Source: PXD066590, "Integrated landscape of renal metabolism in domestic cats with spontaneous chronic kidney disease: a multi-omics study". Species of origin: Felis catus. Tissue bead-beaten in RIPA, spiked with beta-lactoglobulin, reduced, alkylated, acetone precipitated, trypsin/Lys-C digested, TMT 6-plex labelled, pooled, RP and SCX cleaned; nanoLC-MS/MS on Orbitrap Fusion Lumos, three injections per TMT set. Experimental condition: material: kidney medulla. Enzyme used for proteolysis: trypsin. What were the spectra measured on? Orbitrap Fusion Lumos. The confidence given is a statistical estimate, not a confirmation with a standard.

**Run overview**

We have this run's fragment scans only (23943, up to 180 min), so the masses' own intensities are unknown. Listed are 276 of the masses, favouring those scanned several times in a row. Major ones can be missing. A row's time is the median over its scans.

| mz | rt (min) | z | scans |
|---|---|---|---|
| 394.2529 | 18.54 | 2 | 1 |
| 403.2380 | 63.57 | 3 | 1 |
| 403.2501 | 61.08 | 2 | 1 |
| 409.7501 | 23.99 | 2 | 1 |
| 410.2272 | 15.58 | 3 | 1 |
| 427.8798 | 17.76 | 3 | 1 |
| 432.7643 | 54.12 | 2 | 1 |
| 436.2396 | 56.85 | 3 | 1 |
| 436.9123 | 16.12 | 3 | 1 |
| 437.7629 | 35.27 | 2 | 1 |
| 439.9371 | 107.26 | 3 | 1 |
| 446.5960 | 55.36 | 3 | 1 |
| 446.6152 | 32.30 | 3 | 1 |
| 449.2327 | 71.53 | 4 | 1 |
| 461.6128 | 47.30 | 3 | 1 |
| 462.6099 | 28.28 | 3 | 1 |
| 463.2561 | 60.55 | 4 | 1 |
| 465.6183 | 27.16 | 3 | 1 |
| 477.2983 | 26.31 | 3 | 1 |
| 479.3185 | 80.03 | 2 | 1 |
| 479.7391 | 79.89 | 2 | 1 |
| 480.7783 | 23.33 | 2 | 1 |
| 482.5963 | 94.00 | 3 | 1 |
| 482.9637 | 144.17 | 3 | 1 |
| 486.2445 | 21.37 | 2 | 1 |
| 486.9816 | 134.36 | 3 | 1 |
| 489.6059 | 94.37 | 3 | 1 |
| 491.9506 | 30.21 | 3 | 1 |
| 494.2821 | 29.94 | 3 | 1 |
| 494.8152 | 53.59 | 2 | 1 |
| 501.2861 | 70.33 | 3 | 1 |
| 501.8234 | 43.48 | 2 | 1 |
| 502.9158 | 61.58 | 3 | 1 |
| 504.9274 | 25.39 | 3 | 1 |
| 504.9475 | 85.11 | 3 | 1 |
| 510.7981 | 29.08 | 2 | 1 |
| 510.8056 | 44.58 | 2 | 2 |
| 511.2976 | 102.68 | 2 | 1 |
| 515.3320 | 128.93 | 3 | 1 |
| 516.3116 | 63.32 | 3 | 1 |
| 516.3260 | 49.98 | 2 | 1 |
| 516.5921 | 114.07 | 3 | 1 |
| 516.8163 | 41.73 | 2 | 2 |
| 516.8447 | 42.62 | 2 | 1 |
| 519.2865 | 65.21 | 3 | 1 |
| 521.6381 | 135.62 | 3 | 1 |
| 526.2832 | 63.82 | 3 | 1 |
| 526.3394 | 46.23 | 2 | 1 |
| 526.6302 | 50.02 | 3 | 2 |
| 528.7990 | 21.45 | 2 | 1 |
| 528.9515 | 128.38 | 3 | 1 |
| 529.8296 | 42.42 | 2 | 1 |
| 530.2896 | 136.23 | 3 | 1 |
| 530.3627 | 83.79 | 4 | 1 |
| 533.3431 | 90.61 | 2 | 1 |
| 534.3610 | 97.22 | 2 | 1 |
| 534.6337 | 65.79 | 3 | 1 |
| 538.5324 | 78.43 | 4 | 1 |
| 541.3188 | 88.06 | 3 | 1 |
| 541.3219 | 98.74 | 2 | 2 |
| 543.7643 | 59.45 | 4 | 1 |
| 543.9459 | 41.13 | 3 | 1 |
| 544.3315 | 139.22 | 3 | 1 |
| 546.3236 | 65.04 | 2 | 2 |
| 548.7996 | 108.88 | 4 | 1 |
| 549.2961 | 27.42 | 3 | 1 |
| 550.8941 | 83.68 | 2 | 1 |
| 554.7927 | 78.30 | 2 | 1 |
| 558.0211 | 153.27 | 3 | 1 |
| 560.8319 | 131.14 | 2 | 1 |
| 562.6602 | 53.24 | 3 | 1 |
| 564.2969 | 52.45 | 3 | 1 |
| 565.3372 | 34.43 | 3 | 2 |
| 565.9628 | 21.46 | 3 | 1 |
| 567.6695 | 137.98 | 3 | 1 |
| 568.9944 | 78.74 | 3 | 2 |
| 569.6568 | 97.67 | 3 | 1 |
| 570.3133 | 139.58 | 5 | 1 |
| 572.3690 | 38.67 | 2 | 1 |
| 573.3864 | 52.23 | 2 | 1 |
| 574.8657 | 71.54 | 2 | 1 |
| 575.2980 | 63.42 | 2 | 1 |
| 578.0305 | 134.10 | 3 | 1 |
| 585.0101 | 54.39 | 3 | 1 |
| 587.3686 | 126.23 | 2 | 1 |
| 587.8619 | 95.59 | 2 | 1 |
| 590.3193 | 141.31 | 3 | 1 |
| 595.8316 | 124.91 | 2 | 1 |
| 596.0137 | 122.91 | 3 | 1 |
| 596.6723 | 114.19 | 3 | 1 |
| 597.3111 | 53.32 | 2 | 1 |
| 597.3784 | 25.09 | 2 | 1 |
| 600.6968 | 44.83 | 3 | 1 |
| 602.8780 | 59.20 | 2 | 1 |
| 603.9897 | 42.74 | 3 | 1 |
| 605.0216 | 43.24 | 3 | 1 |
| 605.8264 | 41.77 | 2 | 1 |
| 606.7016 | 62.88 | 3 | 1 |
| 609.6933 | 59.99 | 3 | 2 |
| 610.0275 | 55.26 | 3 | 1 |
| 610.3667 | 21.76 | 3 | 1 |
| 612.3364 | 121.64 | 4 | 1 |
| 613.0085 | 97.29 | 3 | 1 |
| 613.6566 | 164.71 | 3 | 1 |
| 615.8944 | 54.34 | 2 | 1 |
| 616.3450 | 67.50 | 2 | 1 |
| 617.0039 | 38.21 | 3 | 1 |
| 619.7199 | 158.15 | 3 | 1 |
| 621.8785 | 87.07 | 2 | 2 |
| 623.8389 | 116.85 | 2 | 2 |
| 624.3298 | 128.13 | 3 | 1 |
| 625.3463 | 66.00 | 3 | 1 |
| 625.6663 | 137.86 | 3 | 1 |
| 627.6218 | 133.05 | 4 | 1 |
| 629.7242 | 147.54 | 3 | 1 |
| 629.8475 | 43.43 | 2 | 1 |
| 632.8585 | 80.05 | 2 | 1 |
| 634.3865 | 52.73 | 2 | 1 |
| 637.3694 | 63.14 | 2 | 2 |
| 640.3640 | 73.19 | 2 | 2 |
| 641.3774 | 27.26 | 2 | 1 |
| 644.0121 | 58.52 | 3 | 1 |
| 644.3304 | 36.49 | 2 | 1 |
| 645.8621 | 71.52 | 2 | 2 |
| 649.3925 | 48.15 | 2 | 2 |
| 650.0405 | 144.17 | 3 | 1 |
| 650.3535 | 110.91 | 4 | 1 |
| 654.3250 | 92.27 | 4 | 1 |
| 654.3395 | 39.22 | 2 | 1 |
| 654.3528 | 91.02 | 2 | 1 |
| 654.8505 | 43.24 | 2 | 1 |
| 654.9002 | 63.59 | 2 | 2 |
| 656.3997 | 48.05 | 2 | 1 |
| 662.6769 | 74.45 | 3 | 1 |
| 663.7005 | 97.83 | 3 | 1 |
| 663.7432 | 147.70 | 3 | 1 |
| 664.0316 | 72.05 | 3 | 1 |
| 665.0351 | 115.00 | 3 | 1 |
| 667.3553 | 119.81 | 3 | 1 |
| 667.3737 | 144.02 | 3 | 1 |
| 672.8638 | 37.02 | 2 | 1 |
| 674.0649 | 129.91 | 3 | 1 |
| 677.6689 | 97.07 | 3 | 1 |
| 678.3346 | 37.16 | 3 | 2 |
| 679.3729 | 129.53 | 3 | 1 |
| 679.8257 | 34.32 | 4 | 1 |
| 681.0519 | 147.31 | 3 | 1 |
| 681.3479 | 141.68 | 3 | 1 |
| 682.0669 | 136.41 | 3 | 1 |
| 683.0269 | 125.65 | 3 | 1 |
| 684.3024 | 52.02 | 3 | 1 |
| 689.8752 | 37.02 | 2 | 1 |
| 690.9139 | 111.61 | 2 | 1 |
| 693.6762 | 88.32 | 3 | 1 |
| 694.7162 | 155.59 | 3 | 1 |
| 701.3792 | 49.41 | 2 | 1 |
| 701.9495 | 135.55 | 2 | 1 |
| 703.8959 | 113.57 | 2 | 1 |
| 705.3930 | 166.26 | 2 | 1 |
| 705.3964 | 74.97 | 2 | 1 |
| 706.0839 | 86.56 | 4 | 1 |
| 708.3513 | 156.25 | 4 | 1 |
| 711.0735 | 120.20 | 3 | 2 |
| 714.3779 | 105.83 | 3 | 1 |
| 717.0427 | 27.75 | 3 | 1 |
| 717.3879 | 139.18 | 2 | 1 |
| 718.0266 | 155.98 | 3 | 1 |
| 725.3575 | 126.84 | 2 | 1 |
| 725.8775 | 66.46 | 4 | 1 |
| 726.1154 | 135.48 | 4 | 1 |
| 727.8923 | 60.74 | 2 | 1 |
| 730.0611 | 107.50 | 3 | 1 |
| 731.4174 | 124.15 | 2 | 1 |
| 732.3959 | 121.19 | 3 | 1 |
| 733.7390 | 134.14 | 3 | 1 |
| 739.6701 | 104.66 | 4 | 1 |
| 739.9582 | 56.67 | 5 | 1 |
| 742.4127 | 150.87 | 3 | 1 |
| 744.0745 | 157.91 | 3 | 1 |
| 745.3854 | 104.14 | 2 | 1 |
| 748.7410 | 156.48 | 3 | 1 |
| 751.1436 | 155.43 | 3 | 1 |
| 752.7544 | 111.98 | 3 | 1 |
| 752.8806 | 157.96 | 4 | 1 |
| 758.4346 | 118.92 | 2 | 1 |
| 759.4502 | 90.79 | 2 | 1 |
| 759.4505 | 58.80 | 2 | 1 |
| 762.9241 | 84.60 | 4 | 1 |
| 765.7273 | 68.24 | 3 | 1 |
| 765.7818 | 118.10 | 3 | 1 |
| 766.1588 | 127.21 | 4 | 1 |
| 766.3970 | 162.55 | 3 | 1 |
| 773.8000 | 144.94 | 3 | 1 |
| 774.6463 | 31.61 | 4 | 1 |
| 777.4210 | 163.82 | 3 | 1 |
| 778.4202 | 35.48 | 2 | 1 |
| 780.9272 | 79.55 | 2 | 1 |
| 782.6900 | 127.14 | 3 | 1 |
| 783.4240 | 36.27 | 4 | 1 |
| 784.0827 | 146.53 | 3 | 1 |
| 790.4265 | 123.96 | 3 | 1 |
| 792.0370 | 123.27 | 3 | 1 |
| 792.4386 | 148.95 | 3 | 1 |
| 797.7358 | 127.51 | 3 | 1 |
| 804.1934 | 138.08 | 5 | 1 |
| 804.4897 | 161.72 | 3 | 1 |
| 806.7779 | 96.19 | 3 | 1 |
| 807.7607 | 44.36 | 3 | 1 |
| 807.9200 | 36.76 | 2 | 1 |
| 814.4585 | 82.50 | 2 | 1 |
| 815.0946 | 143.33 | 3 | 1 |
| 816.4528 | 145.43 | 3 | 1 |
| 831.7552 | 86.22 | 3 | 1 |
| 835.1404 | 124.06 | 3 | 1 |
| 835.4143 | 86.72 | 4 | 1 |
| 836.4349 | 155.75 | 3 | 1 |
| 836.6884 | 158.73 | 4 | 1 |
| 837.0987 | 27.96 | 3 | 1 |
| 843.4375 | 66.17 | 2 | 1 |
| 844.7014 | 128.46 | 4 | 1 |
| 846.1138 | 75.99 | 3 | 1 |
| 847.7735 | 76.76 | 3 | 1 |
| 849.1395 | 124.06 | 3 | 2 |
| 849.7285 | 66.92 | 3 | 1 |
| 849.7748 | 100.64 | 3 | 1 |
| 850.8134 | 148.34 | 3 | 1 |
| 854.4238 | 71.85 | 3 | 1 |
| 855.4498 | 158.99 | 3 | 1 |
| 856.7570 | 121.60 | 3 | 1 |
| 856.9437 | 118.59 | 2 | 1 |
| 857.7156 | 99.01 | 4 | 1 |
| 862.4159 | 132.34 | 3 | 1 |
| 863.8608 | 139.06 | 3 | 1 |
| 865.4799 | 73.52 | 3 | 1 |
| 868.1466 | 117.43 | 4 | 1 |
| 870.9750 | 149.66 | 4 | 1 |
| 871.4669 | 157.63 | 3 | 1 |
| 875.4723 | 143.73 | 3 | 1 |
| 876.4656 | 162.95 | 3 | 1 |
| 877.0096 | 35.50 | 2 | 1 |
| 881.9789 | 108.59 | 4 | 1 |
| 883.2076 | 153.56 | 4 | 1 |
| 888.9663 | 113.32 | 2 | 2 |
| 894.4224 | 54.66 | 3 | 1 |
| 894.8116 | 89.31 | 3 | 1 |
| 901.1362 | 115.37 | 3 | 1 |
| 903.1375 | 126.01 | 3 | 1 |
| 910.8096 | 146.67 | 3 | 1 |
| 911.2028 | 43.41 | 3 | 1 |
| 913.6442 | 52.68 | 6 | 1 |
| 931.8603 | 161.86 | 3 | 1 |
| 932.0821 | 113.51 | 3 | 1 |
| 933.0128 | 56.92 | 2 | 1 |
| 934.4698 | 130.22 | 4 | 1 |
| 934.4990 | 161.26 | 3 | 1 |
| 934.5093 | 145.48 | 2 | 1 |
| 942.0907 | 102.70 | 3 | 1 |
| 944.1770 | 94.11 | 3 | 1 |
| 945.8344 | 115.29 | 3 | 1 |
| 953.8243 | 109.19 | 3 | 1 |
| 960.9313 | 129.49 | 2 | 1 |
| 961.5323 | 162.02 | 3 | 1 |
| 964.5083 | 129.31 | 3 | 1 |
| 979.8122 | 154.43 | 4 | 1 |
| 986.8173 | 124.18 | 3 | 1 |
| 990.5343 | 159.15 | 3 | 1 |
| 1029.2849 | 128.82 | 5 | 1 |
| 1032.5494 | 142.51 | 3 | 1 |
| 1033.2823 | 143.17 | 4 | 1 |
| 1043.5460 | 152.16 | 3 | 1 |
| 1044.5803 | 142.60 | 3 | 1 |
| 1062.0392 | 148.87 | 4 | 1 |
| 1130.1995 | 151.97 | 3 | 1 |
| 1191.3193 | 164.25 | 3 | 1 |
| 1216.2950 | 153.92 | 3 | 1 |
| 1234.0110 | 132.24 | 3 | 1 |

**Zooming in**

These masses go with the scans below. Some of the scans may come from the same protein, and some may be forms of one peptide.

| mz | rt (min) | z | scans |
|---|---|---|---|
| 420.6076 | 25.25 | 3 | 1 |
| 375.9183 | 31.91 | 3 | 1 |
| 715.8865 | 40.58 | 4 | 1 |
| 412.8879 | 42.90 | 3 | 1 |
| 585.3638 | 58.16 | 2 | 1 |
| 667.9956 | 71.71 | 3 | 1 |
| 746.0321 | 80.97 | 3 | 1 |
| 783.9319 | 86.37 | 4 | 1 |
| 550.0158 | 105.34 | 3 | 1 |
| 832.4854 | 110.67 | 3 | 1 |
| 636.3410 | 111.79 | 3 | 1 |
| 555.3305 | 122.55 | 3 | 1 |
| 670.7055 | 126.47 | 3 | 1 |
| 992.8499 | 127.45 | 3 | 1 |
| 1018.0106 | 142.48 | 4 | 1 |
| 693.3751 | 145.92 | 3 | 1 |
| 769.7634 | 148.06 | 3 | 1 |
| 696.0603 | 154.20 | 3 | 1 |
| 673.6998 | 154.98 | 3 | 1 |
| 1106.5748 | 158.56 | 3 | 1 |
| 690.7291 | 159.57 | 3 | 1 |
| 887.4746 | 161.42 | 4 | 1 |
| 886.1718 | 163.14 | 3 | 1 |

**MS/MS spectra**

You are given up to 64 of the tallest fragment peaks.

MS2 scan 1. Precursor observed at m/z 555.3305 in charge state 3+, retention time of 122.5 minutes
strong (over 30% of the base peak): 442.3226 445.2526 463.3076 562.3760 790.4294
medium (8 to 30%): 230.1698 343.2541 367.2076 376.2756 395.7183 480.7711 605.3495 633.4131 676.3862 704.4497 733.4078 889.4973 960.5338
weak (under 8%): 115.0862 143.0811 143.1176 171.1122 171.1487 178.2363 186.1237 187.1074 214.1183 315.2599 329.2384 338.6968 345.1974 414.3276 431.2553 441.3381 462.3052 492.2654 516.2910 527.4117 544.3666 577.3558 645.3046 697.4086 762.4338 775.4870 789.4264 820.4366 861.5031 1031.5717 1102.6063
What each peak is: y1+ +K(+229.16) 376.2756 | y2+ +S 463.3076 | y3+ +V 562.3760 | y4+ +A 633.4131 | y5+ +A 704.4497 | y6+ +A 775.4870 | b1+ +(+229.16)-D 345.1974 | b2+ +F 492.2654 | b3+ +L 605.3495 | b4+ +A 676.3862 | b5+ +G 733.4078 | b6+ +G 790.4294 | b7+ +V 889.4973 | b8+ +A 960.5338 | b9+ +A 1031.5717 | b10+ +A 1102.6063 | y3-H2O+ 544.3666 | a3+ 577.3558 | a6+ 762.4338 | a7+ 861.5031 | int. AA-CO 115.0862 | int. AA 143.0811 | int. VA-CO 143.1176 | int. VA 171.1122 | int. VS 187.1074 | int. GGV 214.1183 | intact tag 230.1698
Best candidate: (+229.16)-DFLAGGVAAAVSK(+229.16), probability 99%
From: a variant or close relative of ADP/ATP translocase (A0ABI7VVB3)

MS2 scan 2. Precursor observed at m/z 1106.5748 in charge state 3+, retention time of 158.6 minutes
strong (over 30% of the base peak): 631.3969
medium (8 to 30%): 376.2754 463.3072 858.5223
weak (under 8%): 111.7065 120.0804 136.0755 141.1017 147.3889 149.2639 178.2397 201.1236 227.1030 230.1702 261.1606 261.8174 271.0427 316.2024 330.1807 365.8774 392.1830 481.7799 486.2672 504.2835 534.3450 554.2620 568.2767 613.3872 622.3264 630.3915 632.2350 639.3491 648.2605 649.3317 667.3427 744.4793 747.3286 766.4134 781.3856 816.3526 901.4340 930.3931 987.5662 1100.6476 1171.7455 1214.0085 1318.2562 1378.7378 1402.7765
What each peak is: y1+ +K(+229.16) 376.2754 | y2+ +S 463.3072 | y3+ +A 534.3450 | y4+ +P 631.3969 | y4++ 316.2024 | y5+ +L 744.4793 | y6+ +N 858.5223 | y7+ +E 987.5662 | y8+ +L 1100.6476 | y10+ +YD 1378.7378 | b5+ 554.2620 | b6+ +L 667.3427 | b7+ +V 766.4134 | y4-H2O+ 613.3872 | b6-H2O+ 649.3317 | a6+ 639.3491 | int. SL 201.1236 | int. PE 227.1030 | int. FL 261.1606 | int. LYD 392.1830 | int. PESGYN 648.2605 | immonium F 120.0804 | immonium Y 136.0755 | intact tag 230.1702
Best candidate: VYGSFLVNPESGYNVSLLYDLENLPASK(+229.16), probability 90%
From: Arp2/3 complex 34 kDa subunit (ARPC2, A0ABI7YXA9)

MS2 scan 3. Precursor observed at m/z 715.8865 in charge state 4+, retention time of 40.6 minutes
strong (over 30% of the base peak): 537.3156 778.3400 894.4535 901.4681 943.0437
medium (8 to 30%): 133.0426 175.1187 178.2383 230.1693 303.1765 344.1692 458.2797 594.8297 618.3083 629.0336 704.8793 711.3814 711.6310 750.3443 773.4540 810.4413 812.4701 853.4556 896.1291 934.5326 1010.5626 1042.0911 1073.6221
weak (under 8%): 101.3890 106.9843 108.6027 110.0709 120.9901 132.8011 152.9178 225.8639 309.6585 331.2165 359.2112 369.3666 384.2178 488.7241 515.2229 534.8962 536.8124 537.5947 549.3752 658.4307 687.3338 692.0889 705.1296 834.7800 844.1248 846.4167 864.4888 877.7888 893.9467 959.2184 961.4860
What each peak is: none
Best candidate: unknown

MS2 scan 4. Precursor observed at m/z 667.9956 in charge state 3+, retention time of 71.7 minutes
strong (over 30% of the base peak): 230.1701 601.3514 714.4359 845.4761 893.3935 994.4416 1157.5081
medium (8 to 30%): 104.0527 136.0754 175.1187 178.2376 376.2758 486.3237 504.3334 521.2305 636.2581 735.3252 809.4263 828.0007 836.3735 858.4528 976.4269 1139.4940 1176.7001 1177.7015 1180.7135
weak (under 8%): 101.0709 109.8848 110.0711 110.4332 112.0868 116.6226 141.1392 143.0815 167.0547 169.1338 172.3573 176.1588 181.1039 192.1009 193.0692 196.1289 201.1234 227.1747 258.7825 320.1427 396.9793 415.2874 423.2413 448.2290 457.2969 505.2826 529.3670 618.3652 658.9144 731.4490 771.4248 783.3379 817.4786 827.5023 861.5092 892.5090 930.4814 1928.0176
What each peak is: y1+ +R 175.1187 | y2++ +W 181.1039 | y3+ +C(+57.02) 521.2305 | y4+ +D 636.2581 | y5+ +V 735.3252 | y6+ +T 836.3735 | y7+ +G 893.3935 | y8+ +T 994.4416 | y9+ +Y 1157.5081 | b2+ +K(+229.16)G 415.2874 | b3+ +A 486.3237 | b4+ +D 601.3514 | b5+ +I 714.4359 | b6+ +M 845.4761 | b6++ 423.2413 | y8-H2O+ 976.4269 | y9-H2O+ 1139.4940 | a6+ 817.4786 | int. TV 201.1234 | immonium M 104.0527 | immonium R-NH3 112.0868 | immonium Y 136.0754 | intact tag 230.1701
Best candidate: K(+229.16)GADIMYTGTVDC(+57.02)WR, probability 99%
From: a variant or close relative of ADP/ATP translocase (A0ABI7VVB3)

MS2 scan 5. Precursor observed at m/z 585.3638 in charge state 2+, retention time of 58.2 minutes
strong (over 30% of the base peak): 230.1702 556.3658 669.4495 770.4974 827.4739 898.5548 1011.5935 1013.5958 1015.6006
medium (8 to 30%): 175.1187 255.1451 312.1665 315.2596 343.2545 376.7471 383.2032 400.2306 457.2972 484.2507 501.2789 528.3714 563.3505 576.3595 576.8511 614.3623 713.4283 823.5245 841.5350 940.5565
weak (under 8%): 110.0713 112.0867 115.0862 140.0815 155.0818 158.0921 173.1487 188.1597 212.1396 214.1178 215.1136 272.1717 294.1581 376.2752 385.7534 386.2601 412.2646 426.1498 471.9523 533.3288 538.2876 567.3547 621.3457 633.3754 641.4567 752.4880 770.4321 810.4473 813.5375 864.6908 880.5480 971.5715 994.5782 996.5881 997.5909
What each peak is: y1+ +R 175.1187 | y2+ +P 272.1717 | y4+ +AG 400.2306 | y5+ +T 501.2789 | y6+ +I 614.3623 | y7+ +V 713.4283 | y8+ +N 827.4739 | b1+ +(+229.16)-L 343.2545 | b2+ +N 457.2972 | b3+ +V 556.3658 | b4+ +I 669.4495 | b5+ +T 770.4974 | b6+ +A 841.5350 | b7+ +G 898.5548 | y1-NH3+ 158.0921 | y2-NH3+ 255.1451 | y3-NH3+ 312.1665 | y4-NH3+ 383.2032 | y5-NH3+ 484.2507 | y8-NH3+ 810.4473 | b5-H2O+ 752.4880 | b6-H2O+ 823.5245 | b7-H2O+ 880.5480 | a1+ 315.2596 | a3+ 528.3714 | a4+ 641.4567 | a6+ 813.5375 | parent-H2O++ 576.3595 | parent-NH3++ 576.8511 | int. GP 155.0818 | int. NV 214.1178 | immonium R-NH3 112.0867 | intact tag 230.1702
Best candidate: (+229.16)-LNVITAGPR, probability 99%
From: Catalase (CAT, A0ABI7Z787)

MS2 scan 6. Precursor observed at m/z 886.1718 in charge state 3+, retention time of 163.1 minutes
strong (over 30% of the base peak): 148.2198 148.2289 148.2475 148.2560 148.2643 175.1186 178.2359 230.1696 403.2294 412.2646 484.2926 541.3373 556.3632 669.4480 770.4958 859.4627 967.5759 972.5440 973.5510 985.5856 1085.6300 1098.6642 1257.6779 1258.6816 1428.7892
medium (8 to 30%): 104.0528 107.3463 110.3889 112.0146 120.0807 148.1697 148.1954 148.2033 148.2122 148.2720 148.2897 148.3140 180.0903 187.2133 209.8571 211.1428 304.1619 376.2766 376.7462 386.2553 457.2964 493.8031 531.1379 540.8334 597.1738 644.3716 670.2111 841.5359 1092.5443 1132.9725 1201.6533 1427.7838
What each peak is: y1+ +R 175.1186 | y2+ +E 304.1619 | y3+ +V 403.2294 | y5+ +QL 644.3716 | y7+ +SQ 859.4627 | y8+ +I 972.5440 | y9+ +I 1085.6300 | y11+ +GD 1257.6779 | y13+ +GL 1427.7838 | b2+ +(+229.16)-VQ 457.2964 | b3+ +V 556.3632 | b4+ +L 669.4480 | b5+ +T 770.4958 | b6+ +A 841.5359 | b8+ +GS 985.5856 | b9+ +L 1098.6642 | b8-H2O+ 967.5759 | immonium M 104.0528 | intact tag 230.1696 | y8+ 13C 973.5510 | y11+ 13C 1258.6816 | y13+ 13C 1428.7892
Best candidate: (+229.16)-VQVLTAGSLMGLGDIISQQLVER, probability 99%
From: Mitochondrial inner membrane protein Mpv17 (MPV17, A0ABI7X6P1)

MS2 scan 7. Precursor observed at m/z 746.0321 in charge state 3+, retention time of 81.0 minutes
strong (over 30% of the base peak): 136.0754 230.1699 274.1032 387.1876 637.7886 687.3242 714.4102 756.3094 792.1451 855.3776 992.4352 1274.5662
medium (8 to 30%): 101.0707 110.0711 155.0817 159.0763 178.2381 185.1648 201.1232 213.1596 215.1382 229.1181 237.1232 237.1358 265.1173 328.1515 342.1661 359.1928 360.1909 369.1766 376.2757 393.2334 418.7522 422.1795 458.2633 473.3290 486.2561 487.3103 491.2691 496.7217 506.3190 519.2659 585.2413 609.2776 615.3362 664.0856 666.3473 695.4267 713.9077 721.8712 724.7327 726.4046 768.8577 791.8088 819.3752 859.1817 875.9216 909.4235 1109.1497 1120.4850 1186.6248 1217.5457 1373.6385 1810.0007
What each peak is: y3+ +SC(+57.02)R 422.1795 | y4+ +Y 585.2413 | y6+ +GN 756.3094 | y7+ +V 855.3776 | y8+ +H 992.4352 | y8++ 496.7217 | y9+ +Q 1120.4850 | y10+ +P 1217.5457 | y10++ 609.2776 | y11+ +G 1274.5662 | y11++ 637.7886 | y12+ +V 1373.6385 | y12++ 687.3242 | y13++ +Y 768.8577 | y14++ +T 819.3752 | y15++ +L 875.9216 | b2+ +SA 159.0763 | b3+ +D 274.1032 | b4+ +L 387.1876 | b5+ +V 486.2561 | b4-H2O+ 369.1766 | a4+ 359.1928 | a5+ 458.2633 | int. GP 155.0817 | int. LV-CO 185.1648 | int. DL-CO 201.1232 | int. LV 213.1596 | int. LT 215.1382 | int. DL 229.1181 | int. TY-CO 237.1232 | int. HV 237.1358 | int. TY 265.1173 | int. PQHVG 519.2659 | immonium Q 101.0707 | immonium H 110.0711 | immonium Y 136.0754
Best candidate: SADLVLTYVGPQHVGNYSC(+57.02)R, probability 99%
From: Ig-like domain-containing protein (A1BG, A0ABI8APP3)

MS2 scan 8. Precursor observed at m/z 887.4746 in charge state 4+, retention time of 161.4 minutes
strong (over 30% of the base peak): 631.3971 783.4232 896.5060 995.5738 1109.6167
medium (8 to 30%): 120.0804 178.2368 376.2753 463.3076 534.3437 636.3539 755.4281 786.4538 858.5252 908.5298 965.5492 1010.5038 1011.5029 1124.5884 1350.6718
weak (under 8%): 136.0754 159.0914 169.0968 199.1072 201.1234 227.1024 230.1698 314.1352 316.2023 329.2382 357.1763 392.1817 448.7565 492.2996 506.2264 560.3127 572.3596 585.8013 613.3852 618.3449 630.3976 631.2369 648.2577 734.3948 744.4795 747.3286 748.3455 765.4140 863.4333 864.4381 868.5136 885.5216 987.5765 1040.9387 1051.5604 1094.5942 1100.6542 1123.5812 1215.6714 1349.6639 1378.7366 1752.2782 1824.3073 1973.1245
Compared with scan 2, the neutral mass is about 229.17 Da heavier. Recurring here: scan 2's y2+, y3+, y4+, y4++, y5+, y6+, y8+ and y10+. Shifted by that mass: that scan's b5+ to 783.4232, b6+ to 896.5060, b7+ to 995.5738.
What each peak is: y1+ +K(+229.16) 376.2753 | y2+ +S 463.3076 | y3+ +A 534.3437 | y4+ +P 631.3971 | y4++ 316.2023 | y5+ +L 744.4795 | y6+ +N 858.5252 | y8+ +LE 1100.6542 | y9+ +D 1215.6714 | y10+ +Y 1378.7366 | b1+ +(+229.16)-V 329.2382 | b2+ +Y 492.2996 | b4+ +GS 636.3539 | b5+ +F 783.4232 | b6+ +L 896.5060 | b7+ +V 995.5738 | b8+ +N 1109.6167 | y4-H2O+ 613.3852 | b4-H2O+ 618.3449 | b5-H2O+ 765.4140 | a5+ 755.4281 | a6+ 868.5136 | int. PA 169.0968 | int. PE-CO 199.1072 | int. SL 201.1234 | int. PE 227.1024 | int. PES 314.1352 | int. LEN 357.1763 | int. LYD 392.1817 | int. PESGYN 648.2577 | immonium F 120.0804 | immonium Y 136.0754 | intact tag 230.1698
Best candidate: (+229.16)-VYGSFLVNPESGYNVSLLYDLENLPASK(+229.16), probability 99%
From: Arp2/3 complex 34 kDa subunit (ARPC2, A0ABI7YXA9)
Probable co-eluting peptide: (+229.16)-EFVEEFIWPAIQSSALYEDR/3 at m/z 886.78, with b4+ 734.3948 | b5+ 863.4333 | b6+ 1010.5038 | b7+ 1123.5812 | y12+ 1349.6639

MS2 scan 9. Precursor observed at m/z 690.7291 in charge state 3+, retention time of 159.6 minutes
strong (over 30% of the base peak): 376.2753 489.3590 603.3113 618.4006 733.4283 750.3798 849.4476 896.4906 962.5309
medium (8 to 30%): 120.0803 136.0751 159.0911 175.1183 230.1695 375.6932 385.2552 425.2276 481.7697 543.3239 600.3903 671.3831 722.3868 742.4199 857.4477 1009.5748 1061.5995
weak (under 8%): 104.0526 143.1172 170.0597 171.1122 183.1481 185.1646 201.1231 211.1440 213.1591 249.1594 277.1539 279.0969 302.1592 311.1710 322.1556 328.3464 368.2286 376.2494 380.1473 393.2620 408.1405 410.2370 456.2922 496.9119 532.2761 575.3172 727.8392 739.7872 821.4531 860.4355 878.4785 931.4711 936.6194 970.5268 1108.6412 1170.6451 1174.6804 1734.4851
What each peak is: y1+ +K(+229.16) 376.2753 | y2+ +L 489.3590 | y3+ +E 618.4006 | y4+ +D 733.4283 | y5+ +Y 896.4906 | y6+ +L 1009.5748 | y7+ +V 1108.6412 | b4+ 532.2761 | b5+ +A 603.3113 | b6+ +F 750.3798 | b7+ +V 849.4476 | b8+ +L 962.5309 | b9+ +V 1061.5995 | b10+ +L 1174.6804 | y3-H2O+ 600.3903 | y5-H2O+ 878.4785 | a5+ 575.3172 | a6+ 722.3868 | a7+ 821.4531 | int. VL-CO 185.1646 | int. VL 213.1591 | int. LY-CO 249.1594 | int. LY 277.1539 | int. YD 279.0969 | int. YDE 408.1405 | immonium M 104.0526 | immonium F 120.0803 | immonium Y 136.0751 | intact tag 230.1695
Best candidate: (+229.16)-GMGGAFVLVLYDELK(+229.16), probability 50%; alternatively (+229.16)-GMGGAFVLVLYDEIK(+229.16), probability 50%
From: ADP/ATP translocase (A0ABI7VVB3)

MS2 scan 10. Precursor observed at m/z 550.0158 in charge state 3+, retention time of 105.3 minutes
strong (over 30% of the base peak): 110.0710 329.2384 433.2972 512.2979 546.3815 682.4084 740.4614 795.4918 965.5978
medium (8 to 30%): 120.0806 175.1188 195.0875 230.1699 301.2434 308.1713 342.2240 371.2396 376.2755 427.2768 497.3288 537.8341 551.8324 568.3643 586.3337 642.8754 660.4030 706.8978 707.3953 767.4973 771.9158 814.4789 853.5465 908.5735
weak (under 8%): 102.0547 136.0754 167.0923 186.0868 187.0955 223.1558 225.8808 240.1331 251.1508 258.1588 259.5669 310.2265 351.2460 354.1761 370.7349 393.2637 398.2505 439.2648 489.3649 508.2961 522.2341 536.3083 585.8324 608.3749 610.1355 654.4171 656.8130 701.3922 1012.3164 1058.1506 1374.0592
What each peak is: y1+ +K(+229.16) 376.2755 | y2+ +G 433.2972 | y3+ +L 546.3815 | y4++ +H 342.2240 | y5+ +G 740.4614 | y5++ 370.7349 | y6+ +L 853.5465 | y6++ 427.2768 | y11++ 660.4030 | b1+ +(+229.16)-V 329.2384 | b3+ +PA 497.3288 | b4+ +A 568.3643 | b5+ +N 682.4084 | b6+ +I 795.4918 | b7+ +L 908.5735 | b8+ +G 965.5978 | b9++ +H 551.8324 | b10++ +L 608.3749 | a1+ 301.2434 | a5+ 654.4171 | a6+ 767.4973 | int. GH-CO 167.0923 | int. AN 186.0868 | int. GH 195.0875 | int. HL-CO 223.1558 | int. PAA 240.1331 | int. HL 251.1508 | int. LGH 308.1713 | int. PAAN 354.1761 | immonium H 110.0710 | intact tag 230.1699
Best candidate: (+229.16)-VPAANILGHLGK(+229.16), probability 99%
From: Isovaleryl-CoA dehydrogenase, mitochondrial (IVD, A0ABI7Y7Z3)

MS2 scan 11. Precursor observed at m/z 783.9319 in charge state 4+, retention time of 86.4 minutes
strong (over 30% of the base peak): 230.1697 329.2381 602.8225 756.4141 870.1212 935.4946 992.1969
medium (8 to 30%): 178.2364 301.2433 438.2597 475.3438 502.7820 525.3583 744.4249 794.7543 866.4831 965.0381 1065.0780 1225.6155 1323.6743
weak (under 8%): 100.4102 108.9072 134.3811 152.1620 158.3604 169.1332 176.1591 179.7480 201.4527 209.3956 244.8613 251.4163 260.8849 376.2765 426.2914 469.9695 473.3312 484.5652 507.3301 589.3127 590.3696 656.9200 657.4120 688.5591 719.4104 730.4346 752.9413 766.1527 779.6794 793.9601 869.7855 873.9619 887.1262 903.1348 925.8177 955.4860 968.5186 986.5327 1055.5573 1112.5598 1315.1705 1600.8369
What each peak is: y1+ +K(+229.16) 376.2765 | y2+ +V 475.3438 | y3+ +D 590.3696 | y4+ +E 719.4104 | y5++ +R 438.2597 | y6++ +E 502.7820 | y8++ +AE 602.8225 | y13++ 873.9619 | y14++ +Y 955.4860 | y15+++ +K(+229.16) 756.4141 | y16+++ +D 794.7543 | y18+++ +PE 870.1212 | y19+++ +V 903.1348 | y20+++ +P 935.4946 | b1+ +(+229.16)-V 329.2381 | b2+ +P 426.2914 | b3+ +V 525.3583 | b6+ +PED 866.4831 | b9++ +K(+229.16)YT 744.4249 | b10++ +V 793.9601 | b13++ +QVD 965.0381 | b15++ +AE 1065.0780 | a1+ 301.2433 | parent-NH3++++ 779.6794 | intact tag 230.1697
Best candidate: (+229.16)-VPVPEDK(+229.16)YTVQVDAEEREDVK(+229.16), probability 99%
From: ATP synthase peripheral stalk subunit d, mitochondrial (ATP5PD, A0ABI8AL43)

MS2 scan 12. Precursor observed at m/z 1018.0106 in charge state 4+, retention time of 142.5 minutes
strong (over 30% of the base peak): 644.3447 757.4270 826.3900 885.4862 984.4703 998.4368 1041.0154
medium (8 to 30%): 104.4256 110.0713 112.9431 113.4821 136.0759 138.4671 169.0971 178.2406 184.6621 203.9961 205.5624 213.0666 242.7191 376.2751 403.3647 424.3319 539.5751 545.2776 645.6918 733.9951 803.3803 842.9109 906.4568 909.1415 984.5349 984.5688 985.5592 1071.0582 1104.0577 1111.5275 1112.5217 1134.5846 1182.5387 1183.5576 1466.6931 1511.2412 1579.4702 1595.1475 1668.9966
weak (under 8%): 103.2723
What each peak is: y7+ 826.3900 | y9+ +GD 998.4368 | y10+ +L 1111.5275 | y11+ +A 1182.5387 | y14+ +NAV 1466.6931 | b3+ +(+229.16)-GEE 545.2776 | b4+ +V 644.3447 | b5+ +L 757.4270 | b6+ +Q 885.4862 | b7+ +V 984.5688 | immonium H 110.0713 | immonium Y 136.0759 | y10+ 13C 1112.5217
Best candidate: (+229.16)-GEEVLQVPM(+15.99)SSTSPDRVFFHLNAVALGDGGLYTC(+57.02)R picked at isotope +1, probability 80%
From: Ig-like domain-containing protein (A1BG, A0ABI8APP3), if the peptide is right

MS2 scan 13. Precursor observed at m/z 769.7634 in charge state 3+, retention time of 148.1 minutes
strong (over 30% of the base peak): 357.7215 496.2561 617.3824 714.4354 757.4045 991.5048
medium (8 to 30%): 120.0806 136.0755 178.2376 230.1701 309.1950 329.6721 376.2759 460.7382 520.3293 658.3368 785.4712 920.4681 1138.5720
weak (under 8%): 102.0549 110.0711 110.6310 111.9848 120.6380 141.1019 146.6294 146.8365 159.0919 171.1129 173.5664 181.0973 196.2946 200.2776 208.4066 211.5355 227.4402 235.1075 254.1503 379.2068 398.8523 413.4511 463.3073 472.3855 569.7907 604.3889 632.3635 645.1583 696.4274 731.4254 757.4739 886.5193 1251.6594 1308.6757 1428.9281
What each peak is: y1+ +K(+229.16) 376.2759 | y2+ +S 463.3073 | y3+ +G 520.3293 | y4+ +P 617.3824 | y4++ 309.1950 | y5+ +P 714.4354 | y5++ 357.7215 | y6+ +A 785.4712 | y7+ +T 886.5193 | b4+ 658.3368 | b5+ +V 757.4045 | b6+ +Y 920.4681 | b7+ +A 991.5048 | b8+ +F 1138.5720 | b9+ +L 1251.6594 | b10+ +G 1308.6757 | y5-H2O+ 696.4274 | int. AV 171.1129 | int. YA 235.1075 | immonium E 102.0549 | immonium F 120.0806 | immonium Y 136.0755 | intact tag 230.1701
Best candidate: (+229.16)-ENNAVYAFLGLTAPPGSK(+229.16), probability 99%
From: SH3 domain-binding glutamic acid-rich-like protein 1 (SH3BGRL, A0ABI7VRT6)

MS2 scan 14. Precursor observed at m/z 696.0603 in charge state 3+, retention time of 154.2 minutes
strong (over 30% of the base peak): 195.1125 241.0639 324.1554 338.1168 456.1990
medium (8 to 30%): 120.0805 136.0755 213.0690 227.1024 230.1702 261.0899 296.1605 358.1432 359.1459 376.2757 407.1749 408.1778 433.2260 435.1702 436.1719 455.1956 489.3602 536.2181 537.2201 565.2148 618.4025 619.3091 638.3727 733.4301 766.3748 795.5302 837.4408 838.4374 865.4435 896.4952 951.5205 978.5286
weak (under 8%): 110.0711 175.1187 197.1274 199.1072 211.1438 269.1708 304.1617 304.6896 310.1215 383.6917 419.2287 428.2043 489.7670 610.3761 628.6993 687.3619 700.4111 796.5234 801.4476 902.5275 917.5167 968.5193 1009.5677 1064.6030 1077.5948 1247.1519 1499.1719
What each peak is: y1+ +K(+229.16) 376.2757 | y2+ +L 489.3602 | y3+ +E 618.4025 | y4+ +D 733.4301 | y5+ +Y 896.4952 | y6+ +L 1009.5677 | b5+ 619.3091 | b6+ +F 766.3748 | b7+ +V 865.4435 | b8+ +L 978.5286 | b9+ +V 1077.5948 | b7-CH4SO+ 801.4476 | immonium F 120.0805 | immonium Y 136.0755 | intact tag 230.1702
Best candidate: (+229.16)-GM(+15.99)GGAFVLVLYDELK(+229.16), probability 50%; alternatively (+229.16)-GM(+15.99)GGAFVLVLYDEIK(+229.16), probability 50%
From: ADP/ATP translocase (A0ABI7VVB3)

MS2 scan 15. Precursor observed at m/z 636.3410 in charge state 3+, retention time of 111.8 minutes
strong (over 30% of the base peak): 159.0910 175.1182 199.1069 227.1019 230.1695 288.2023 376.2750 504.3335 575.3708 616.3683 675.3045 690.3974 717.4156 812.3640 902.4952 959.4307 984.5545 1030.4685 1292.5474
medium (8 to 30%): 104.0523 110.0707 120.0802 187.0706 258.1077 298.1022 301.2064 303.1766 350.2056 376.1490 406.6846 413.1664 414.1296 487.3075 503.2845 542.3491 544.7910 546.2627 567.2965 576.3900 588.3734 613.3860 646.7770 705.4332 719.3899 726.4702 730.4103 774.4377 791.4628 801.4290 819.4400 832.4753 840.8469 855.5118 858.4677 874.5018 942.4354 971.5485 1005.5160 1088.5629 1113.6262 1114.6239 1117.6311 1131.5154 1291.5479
What each peak is: y1+ +K(+229.16) 376.2750 | y2+ +Q 504.3335 | y3+ +A 575.3708 | y4+ +D 690.3974 | y5+ +E 819.4400 | y6+ +W 1005.5160 | y7++ +Q 567.2965 | b2+ +(+229.16)-LC(+57.02) 503.2845 | b3+ +L 616.3683 | b4+ +T 717.4156 | b5+ +G 774.4377 | b6+ +Q 902.4952 | y2-NH3+ 487.3075 | y5-H2O+ 801.4290 | a3+ 588.3734 | a6+ 874.5018 | immonium W 159.0910 | intact tag 230.1695
Best candidate: (+229.16)-LC(+57.02)LTGQWEDAQK(+229.16), probability 99%
From: 4-hydroxy-2-oxoglutarate aldolase, mitochondrial (HOGA1, A0ABI7Y803)

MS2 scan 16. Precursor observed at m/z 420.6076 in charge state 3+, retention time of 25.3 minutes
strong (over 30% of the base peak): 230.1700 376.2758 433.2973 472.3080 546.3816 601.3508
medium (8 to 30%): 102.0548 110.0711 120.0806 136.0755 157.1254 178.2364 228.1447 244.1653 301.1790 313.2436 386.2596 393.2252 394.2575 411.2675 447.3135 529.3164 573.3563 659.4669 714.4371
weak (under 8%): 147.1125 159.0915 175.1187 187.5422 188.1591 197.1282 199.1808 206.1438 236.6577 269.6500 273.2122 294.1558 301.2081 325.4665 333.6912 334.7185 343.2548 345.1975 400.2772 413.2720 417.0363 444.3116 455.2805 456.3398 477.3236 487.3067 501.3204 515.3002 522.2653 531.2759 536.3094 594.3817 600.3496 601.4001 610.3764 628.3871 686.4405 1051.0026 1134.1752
What each peak is: none
Best candidate: unassigned

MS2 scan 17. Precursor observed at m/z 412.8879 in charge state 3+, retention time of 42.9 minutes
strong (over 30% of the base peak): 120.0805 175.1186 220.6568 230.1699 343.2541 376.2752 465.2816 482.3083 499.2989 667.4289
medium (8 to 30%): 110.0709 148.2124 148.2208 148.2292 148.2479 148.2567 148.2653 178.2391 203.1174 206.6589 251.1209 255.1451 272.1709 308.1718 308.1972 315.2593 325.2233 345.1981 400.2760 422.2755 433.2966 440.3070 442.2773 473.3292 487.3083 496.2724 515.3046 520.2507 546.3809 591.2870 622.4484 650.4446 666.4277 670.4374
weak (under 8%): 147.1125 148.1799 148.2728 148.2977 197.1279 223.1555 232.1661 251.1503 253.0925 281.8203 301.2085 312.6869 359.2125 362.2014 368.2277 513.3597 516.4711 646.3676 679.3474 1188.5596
What each peak is: y1+ +R 175.1186 | y2+ +P 272.1709 | y4+ +GL 442.2773 | y5+ +G 499.2989 | y6+ +F 646.3676 | b2+ +HL 251.1503 | b3+ +G 308.1718 | b4++ +P 203.1174 | b5+ +D 520.2507 | b6+ +A 591.2870 | y2-NH3+ 255.1451 | y3-NH3+ 368.2277 | a2+ 223.1555 | immonium H 110.0709 | immonium F 120.0805
Best candidate: HLGPDAFGGLPR, probability 99%
From: Carboxypeptidase N subunit 2 (CPN2, A0ABI7ZCT4)

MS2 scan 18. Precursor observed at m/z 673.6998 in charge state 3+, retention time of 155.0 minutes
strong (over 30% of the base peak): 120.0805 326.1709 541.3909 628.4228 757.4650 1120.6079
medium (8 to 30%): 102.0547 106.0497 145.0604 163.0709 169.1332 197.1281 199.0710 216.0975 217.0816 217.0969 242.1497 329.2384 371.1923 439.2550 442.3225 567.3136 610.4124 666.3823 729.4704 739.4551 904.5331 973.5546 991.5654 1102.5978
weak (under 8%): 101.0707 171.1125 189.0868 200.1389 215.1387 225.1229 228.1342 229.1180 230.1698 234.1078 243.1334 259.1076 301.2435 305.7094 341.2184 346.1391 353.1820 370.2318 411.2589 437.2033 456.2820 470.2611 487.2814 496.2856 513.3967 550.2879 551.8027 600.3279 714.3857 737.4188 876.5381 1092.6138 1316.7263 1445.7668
What each peak is: y1+ +S 106.0497 | y2+ +G 163.0709 | y3+ +A 234.1078 | b1+ +(+229.16)-V 329.2384 | b2+ +L 442.3225 | b3+ +V 541.3909 | b4+ +S 628.4228 | b5+ +E 757.4650 | b6+ +F 904.5331 | b7+ +S 991.5654 | b8+ +E 1120.6079 | b10+ +PV 1316.7263 | b11+ +E 1445.7668 | y2-H2O+ 145.0604 | y3-H2O+ 216.0975 | b4-H2O+ 610.4124 | b5-H2O+ 739.4551 | b7-H2O+ 973.5546 | b8-H2O+ 1102.5978 | a1+ 301.2435 | a3+ 513.3967 | a5+ 729.4704 | a6+ 876.5381 | a8+ 1092.6138 | int. PV-CO 169.1332 | int. VA 171.1125 | int. SE-CO 189.0868 | int. PV 197.1281 | int. SE-H2O 199.0710 | int. QV-CO 200.1389 | int. EL-CO 215.1387 | int. SE 217.0816 | int. EL-H2O 225.1229 | int. QV 228.1342 | int. VE 229.1180 | int. LQ 242.1497 | int. EL 243.1334 | int. EPV 326.1709 | int. LQV 341.2184 | int. ELQ-H2O 353.1820 | int. ELQ 371.1923 | int. PVEL 439.2550 | int. VELQ 470.2611 | int. PVELQ 567.3136 | int. PVELQV 666.3823 | immonium Q 101.0707 | immonium E 102.0547 | immonium F 120.0805 | intact tag 230.1698
Best candidate: (+229.16)-VLVSEFSEPVELQVAGS, probability 99%
From: Ig-like domain-containing protein (A1BG, A0ABI8APP3)

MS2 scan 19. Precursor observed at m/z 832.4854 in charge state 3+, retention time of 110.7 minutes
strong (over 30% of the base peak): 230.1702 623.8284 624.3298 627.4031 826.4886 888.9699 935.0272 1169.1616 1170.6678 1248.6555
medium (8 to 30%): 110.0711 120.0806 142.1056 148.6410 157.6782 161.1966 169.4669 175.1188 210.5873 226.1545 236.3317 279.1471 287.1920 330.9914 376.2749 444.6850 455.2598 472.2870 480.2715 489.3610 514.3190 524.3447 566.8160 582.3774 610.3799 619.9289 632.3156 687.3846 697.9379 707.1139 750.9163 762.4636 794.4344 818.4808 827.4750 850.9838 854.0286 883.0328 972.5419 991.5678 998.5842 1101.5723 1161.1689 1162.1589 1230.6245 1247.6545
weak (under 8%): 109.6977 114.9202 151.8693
What each peak is: y1+ +R 175.1188 | y4+ +PVT 472.2870 | y5+ +C(+57.02) 632.3156 | y9+ 1101.5723 | y10+ +E 1230.6245 | y11++ +K(+229.16) 794.4344 | y12++ +L 850.9838 | y14++ +PA 935.0272 | y15++ +L 991.5678 | b1+ +(+229.16)-G 287.1920 | b3+ +QV 514.3190 | b4+ +L 627.4031 | b9++ 697.9379 | b10++ +E 762.4636 | b11++ +Q 826.4886 | b12++ +L 883.0328 | b17++ 1161.1689 | y4-NH3+ 455.2598 | b4-NH3+ 610.3799 | intact tag 230.1702
Best candidate: (+229.16)-GQVLPALK(+229.16)EEQLVC(+57.02)PVTR, probability 99%
From: Carboxypeptidase N subunit 2 (CPN2, A0ABI7ZCT4)

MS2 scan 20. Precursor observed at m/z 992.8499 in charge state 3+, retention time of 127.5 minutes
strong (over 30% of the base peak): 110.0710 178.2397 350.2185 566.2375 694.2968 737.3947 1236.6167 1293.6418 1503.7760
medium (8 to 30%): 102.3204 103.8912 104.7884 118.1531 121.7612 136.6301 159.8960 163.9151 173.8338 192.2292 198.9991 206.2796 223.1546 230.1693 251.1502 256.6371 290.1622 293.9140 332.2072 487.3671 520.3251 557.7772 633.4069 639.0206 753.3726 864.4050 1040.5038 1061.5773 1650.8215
What each peak is: y6+ 737.3947 | y9+ +TSD 1040.5038 | y11+ +PV 1236.6167 | y12+ +G 1293.6418 | y14+ +PL 1503.7760 | b3+ +LVH 350.2185 | b5+ +LG 520.3251 | b6+ +L 633.4069 | b10+ 1061.5773 | b3-H2O+ 332.2072 | int. HL-CO 223.1546 | int. HL 251.1502 | int. PAMEH 566.2375 | int. PAMEHQ 694.2968 | immonium H 110.0710
Best candidate: LVHLGLPAMEHQFPLGPVTSDTQGLYR, probability 90%
From: Ig-like domain-containing protein (A1BG, A0ABI8APP3)

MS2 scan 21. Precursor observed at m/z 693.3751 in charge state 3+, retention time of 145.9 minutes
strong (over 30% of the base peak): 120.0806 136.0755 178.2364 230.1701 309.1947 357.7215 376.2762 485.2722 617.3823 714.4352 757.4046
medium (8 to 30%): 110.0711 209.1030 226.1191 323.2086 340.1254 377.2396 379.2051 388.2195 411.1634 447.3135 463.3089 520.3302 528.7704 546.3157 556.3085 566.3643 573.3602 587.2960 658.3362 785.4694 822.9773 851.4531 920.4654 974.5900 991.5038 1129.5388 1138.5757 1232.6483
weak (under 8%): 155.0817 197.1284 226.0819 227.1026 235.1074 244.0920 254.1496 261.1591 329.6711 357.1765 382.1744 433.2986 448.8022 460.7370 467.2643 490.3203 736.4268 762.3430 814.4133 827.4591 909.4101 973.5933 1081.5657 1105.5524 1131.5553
Relative to scan 13, this peptide measures about 229.16 Da lighter. Shared peaks include scan 13's y1+, y2+, y3+, y4+, y4++, y5+, y5++ and y6+. Shifted by that mass: scan 13's b7+ to 762.3430, b8+ to 909.4101.
What each peak is: y1+ +K(+229.16) 376.2762 | y2+ +S 463.3089 | y3+ +G 520.3302 | y4+ +P 617.3823 | y4++ 309.1947 | y5+ +P 714.4352 | y5++ 357.7215 | y6+ +A 785.4694 | b2+ +EN 244.0920 | b7+ 762.3430 | b8+ +F 909.4101 | b2-H2O+ 226.0819 | b3-H2O+ 340.1254 | b4-H2O+ 411.1634 | int. PG 155.0817 | int. YA 235.1074 | int. FL 261.1591 | int. YAF 382.1744 | immonium F 120.0806 | immonium Y 136.0755 | intact tag 230.1701
Best candidate: ENNAVYAFLGLTAPPGSK(+229.16), probability 99%
From: SH3 domain-binding glutamic acid-rich-like protein 1 (SH3BGRL, A0ABI7VRT6)

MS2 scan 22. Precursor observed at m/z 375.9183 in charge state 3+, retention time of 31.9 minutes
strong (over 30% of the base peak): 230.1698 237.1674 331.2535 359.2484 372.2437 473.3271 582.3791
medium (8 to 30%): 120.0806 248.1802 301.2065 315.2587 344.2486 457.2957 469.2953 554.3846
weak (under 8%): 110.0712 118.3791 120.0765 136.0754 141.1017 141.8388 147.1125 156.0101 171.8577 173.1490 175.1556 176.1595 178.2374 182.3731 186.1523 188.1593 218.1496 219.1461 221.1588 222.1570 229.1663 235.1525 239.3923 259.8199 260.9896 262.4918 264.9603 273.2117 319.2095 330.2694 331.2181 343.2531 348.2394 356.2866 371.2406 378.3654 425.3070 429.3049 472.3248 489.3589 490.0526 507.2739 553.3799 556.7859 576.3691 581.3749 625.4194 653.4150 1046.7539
What each peak is: y2+ +PK(+229.16) 473.3271 | y2++ 237.1674 | b1+ +(+229.16)-A 301.2065 | b2+ +A 372.2437 | b3+ +P 469.2953 | b4+ +L 582.3791 | b5+ +A 653.4150 | y1-NH3+ 359.2484 | a1+ 273.2117 | a2+ 344.2486 | a4+ 554.3846 | a5+ 625.4194 | intact tag 230.1698
Best candidate: (+229.16)-AAPLAPK(+229.16), probability 90%
From: SOGA coiled-coil domain-containing protein (MTCL3, A0ABI7XH84)

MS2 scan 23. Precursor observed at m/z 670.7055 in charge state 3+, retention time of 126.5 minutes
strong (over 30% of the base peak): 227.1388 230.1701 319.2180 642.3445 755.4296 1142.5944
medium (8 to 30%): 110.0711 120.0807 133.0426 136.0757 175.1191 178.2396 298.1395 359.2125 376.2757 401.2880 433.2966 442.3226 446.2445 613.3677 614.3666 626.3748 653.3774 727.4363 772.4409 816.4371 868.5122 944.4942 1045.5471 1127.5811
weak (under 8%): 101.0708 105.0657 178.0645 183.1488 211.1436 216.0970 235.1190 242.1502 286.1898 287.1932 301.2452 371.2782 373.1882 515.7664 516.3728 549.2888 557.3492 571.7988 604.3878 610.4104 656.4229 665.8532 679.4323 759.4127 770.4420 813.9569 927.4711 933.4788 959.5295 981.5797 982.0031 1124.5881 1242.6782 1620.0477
What each peak is: y1+ +R 175.1191 | y3+ +II 401.2880 | y5+ +HD 653.3774 | y6+ +Y 816.4371 | y7+ +Q 944.4942 | y8+ +T 1045.5471 | y9+ +P 1142.5944 | y9++ 571.7988 | b1+ +(+229.16)-E 359.2125 | b3+ +PW 642.3445 | b4+ +L 755.4296 | b5+ +L 868.5122 | y7-NH3+ 927.4711 | y9-H2O+ 1124.5881 | a4+ 727.4363 | immonium Q 101.0708 | immonium H 110.0711 | immonium Y 136.0757 | intact tag 230.1701
Best candidate: (+229.16)-EPWLLPTQYHDIIR, probability 99%
From: Glucosidase II alpha subunit (GANAB, A0ABI8ARR4)

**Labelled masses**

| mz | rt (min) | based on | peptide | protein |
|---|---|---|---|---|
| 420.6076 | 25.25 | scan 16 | unknown | - |
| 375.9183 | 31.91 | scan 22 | (+229.16)-AAPLAPK(+229.16) | MTCL3 |
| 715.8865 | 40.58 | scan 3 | unknown | - |
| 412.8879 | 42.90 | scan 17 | HLGPDAFGGLPR | CPN2 |
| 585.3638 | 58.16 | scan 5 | (+229.16)-LNVITAGPR | CAT |
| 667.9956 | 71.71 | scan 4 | K(+229.16)GADIMYTGTVDC(+57.02)WR | a variant or close relative of ADP/ATP translocase (A0ABI7VVB3) |
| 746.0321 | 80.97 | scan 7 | SADLVLTYVGPQHVGNYSC(+57.02)R | A1BG |
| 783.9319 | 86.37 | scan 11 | (+229.16)-VPVPEDK(+229.16)YTVQVDAEEREDVK(+229.16) | ATP5PD |
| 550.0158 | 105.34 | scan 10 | (+229.16)-VPAANILGHLGK(+229.16) | IVD |
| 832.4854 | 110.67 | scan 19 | (+229.16)-GQVLPALK(+229.16)EEQLVC(+57.02)PVTR | CPN2 |
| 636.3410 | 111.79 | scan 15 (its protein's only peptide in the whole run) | (+229.16)-LC(+57.02)LTGQWEDAQK(+229.16) | HOGA1 (rests on one peptide) |
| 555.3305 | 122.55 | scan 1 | (+229.16)-DFLAGGVAAAVSK(+229.16) | a variant or close relative of ADP/ATP translocase (A0ABI7VVB3) |
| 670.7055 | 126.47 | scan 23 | (+229.16)-EPWLLPTQYHDIIR | GANAB |
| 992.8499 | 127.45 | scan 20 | LVHLGLPAMEHQFPLGPVTSDTQGLYR | A1BG |
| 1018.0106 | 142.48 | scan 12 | (+229.16)-GEEVLQVPM(+15.99)SSTSPDRVFFHLNAVALGDGGLYTC(+57.02)R picked at isotope +1 (uncertain) | A1BG, if the peptide is right |
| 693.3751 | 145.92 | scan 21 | ENNAVYAFLGLTAPPGSK(+229.16) | SH3BGRL |
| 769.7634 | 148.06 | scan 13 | (+229.16)-ENNAVYAFLGLTAPPGSK(+229.16) | SH3BGRL |
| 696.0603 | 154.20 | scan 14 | (+229.16)-GM(+15.99)GGAFVLVLYDELK(+229.16) (I or L uncertain) | ADP/ATP translocase (A0ABI7VVB3) |
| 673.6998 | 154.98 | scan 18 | (+229.16)-VLVSEFSEPVELQVAGS | A1BG |
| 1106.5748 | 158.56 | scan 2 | VYGSFLVNPESGYNVSLLYDLENLPASK(+229.16) | ARPC2 |
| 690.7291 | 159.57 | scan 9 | (+229.16)-GMGGAFVLVLYDELK(+229.16) (I or L uncertain) | ADP/ATP translocase (A0ABI7VVB3) |
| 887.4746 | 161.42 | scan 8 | (+229.16)-VYGSFLVNPESGYNVSLLYDLENLPASK(+229.16) | ARPC2 |
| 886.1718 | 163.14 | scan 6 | (+229.16)-VQVLTAGSLMGLGDIISQQLVER | MPV17 |

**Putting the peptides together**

- Scans 1, 4, 9 and 14: 3 peptides of ADP/ATP translocase (A0ABI7VVB3) or of its close relatives.
- Scans 7, 18 and 20: 3 peptides of Ig-like domain-containing protein (A1BG, A0ABI8APP3). These scans cover residues 69-95, 460-479 and 487-503 of its 503 residues. Scan 12 may belong here too.
- Scans 17 and 19: 2 peptides of Carboxypeptidase N subunit 2 (CPN2, A0ABI7ZCT4). These scans cover residues 101-112 and 446-463 of its 561 residues.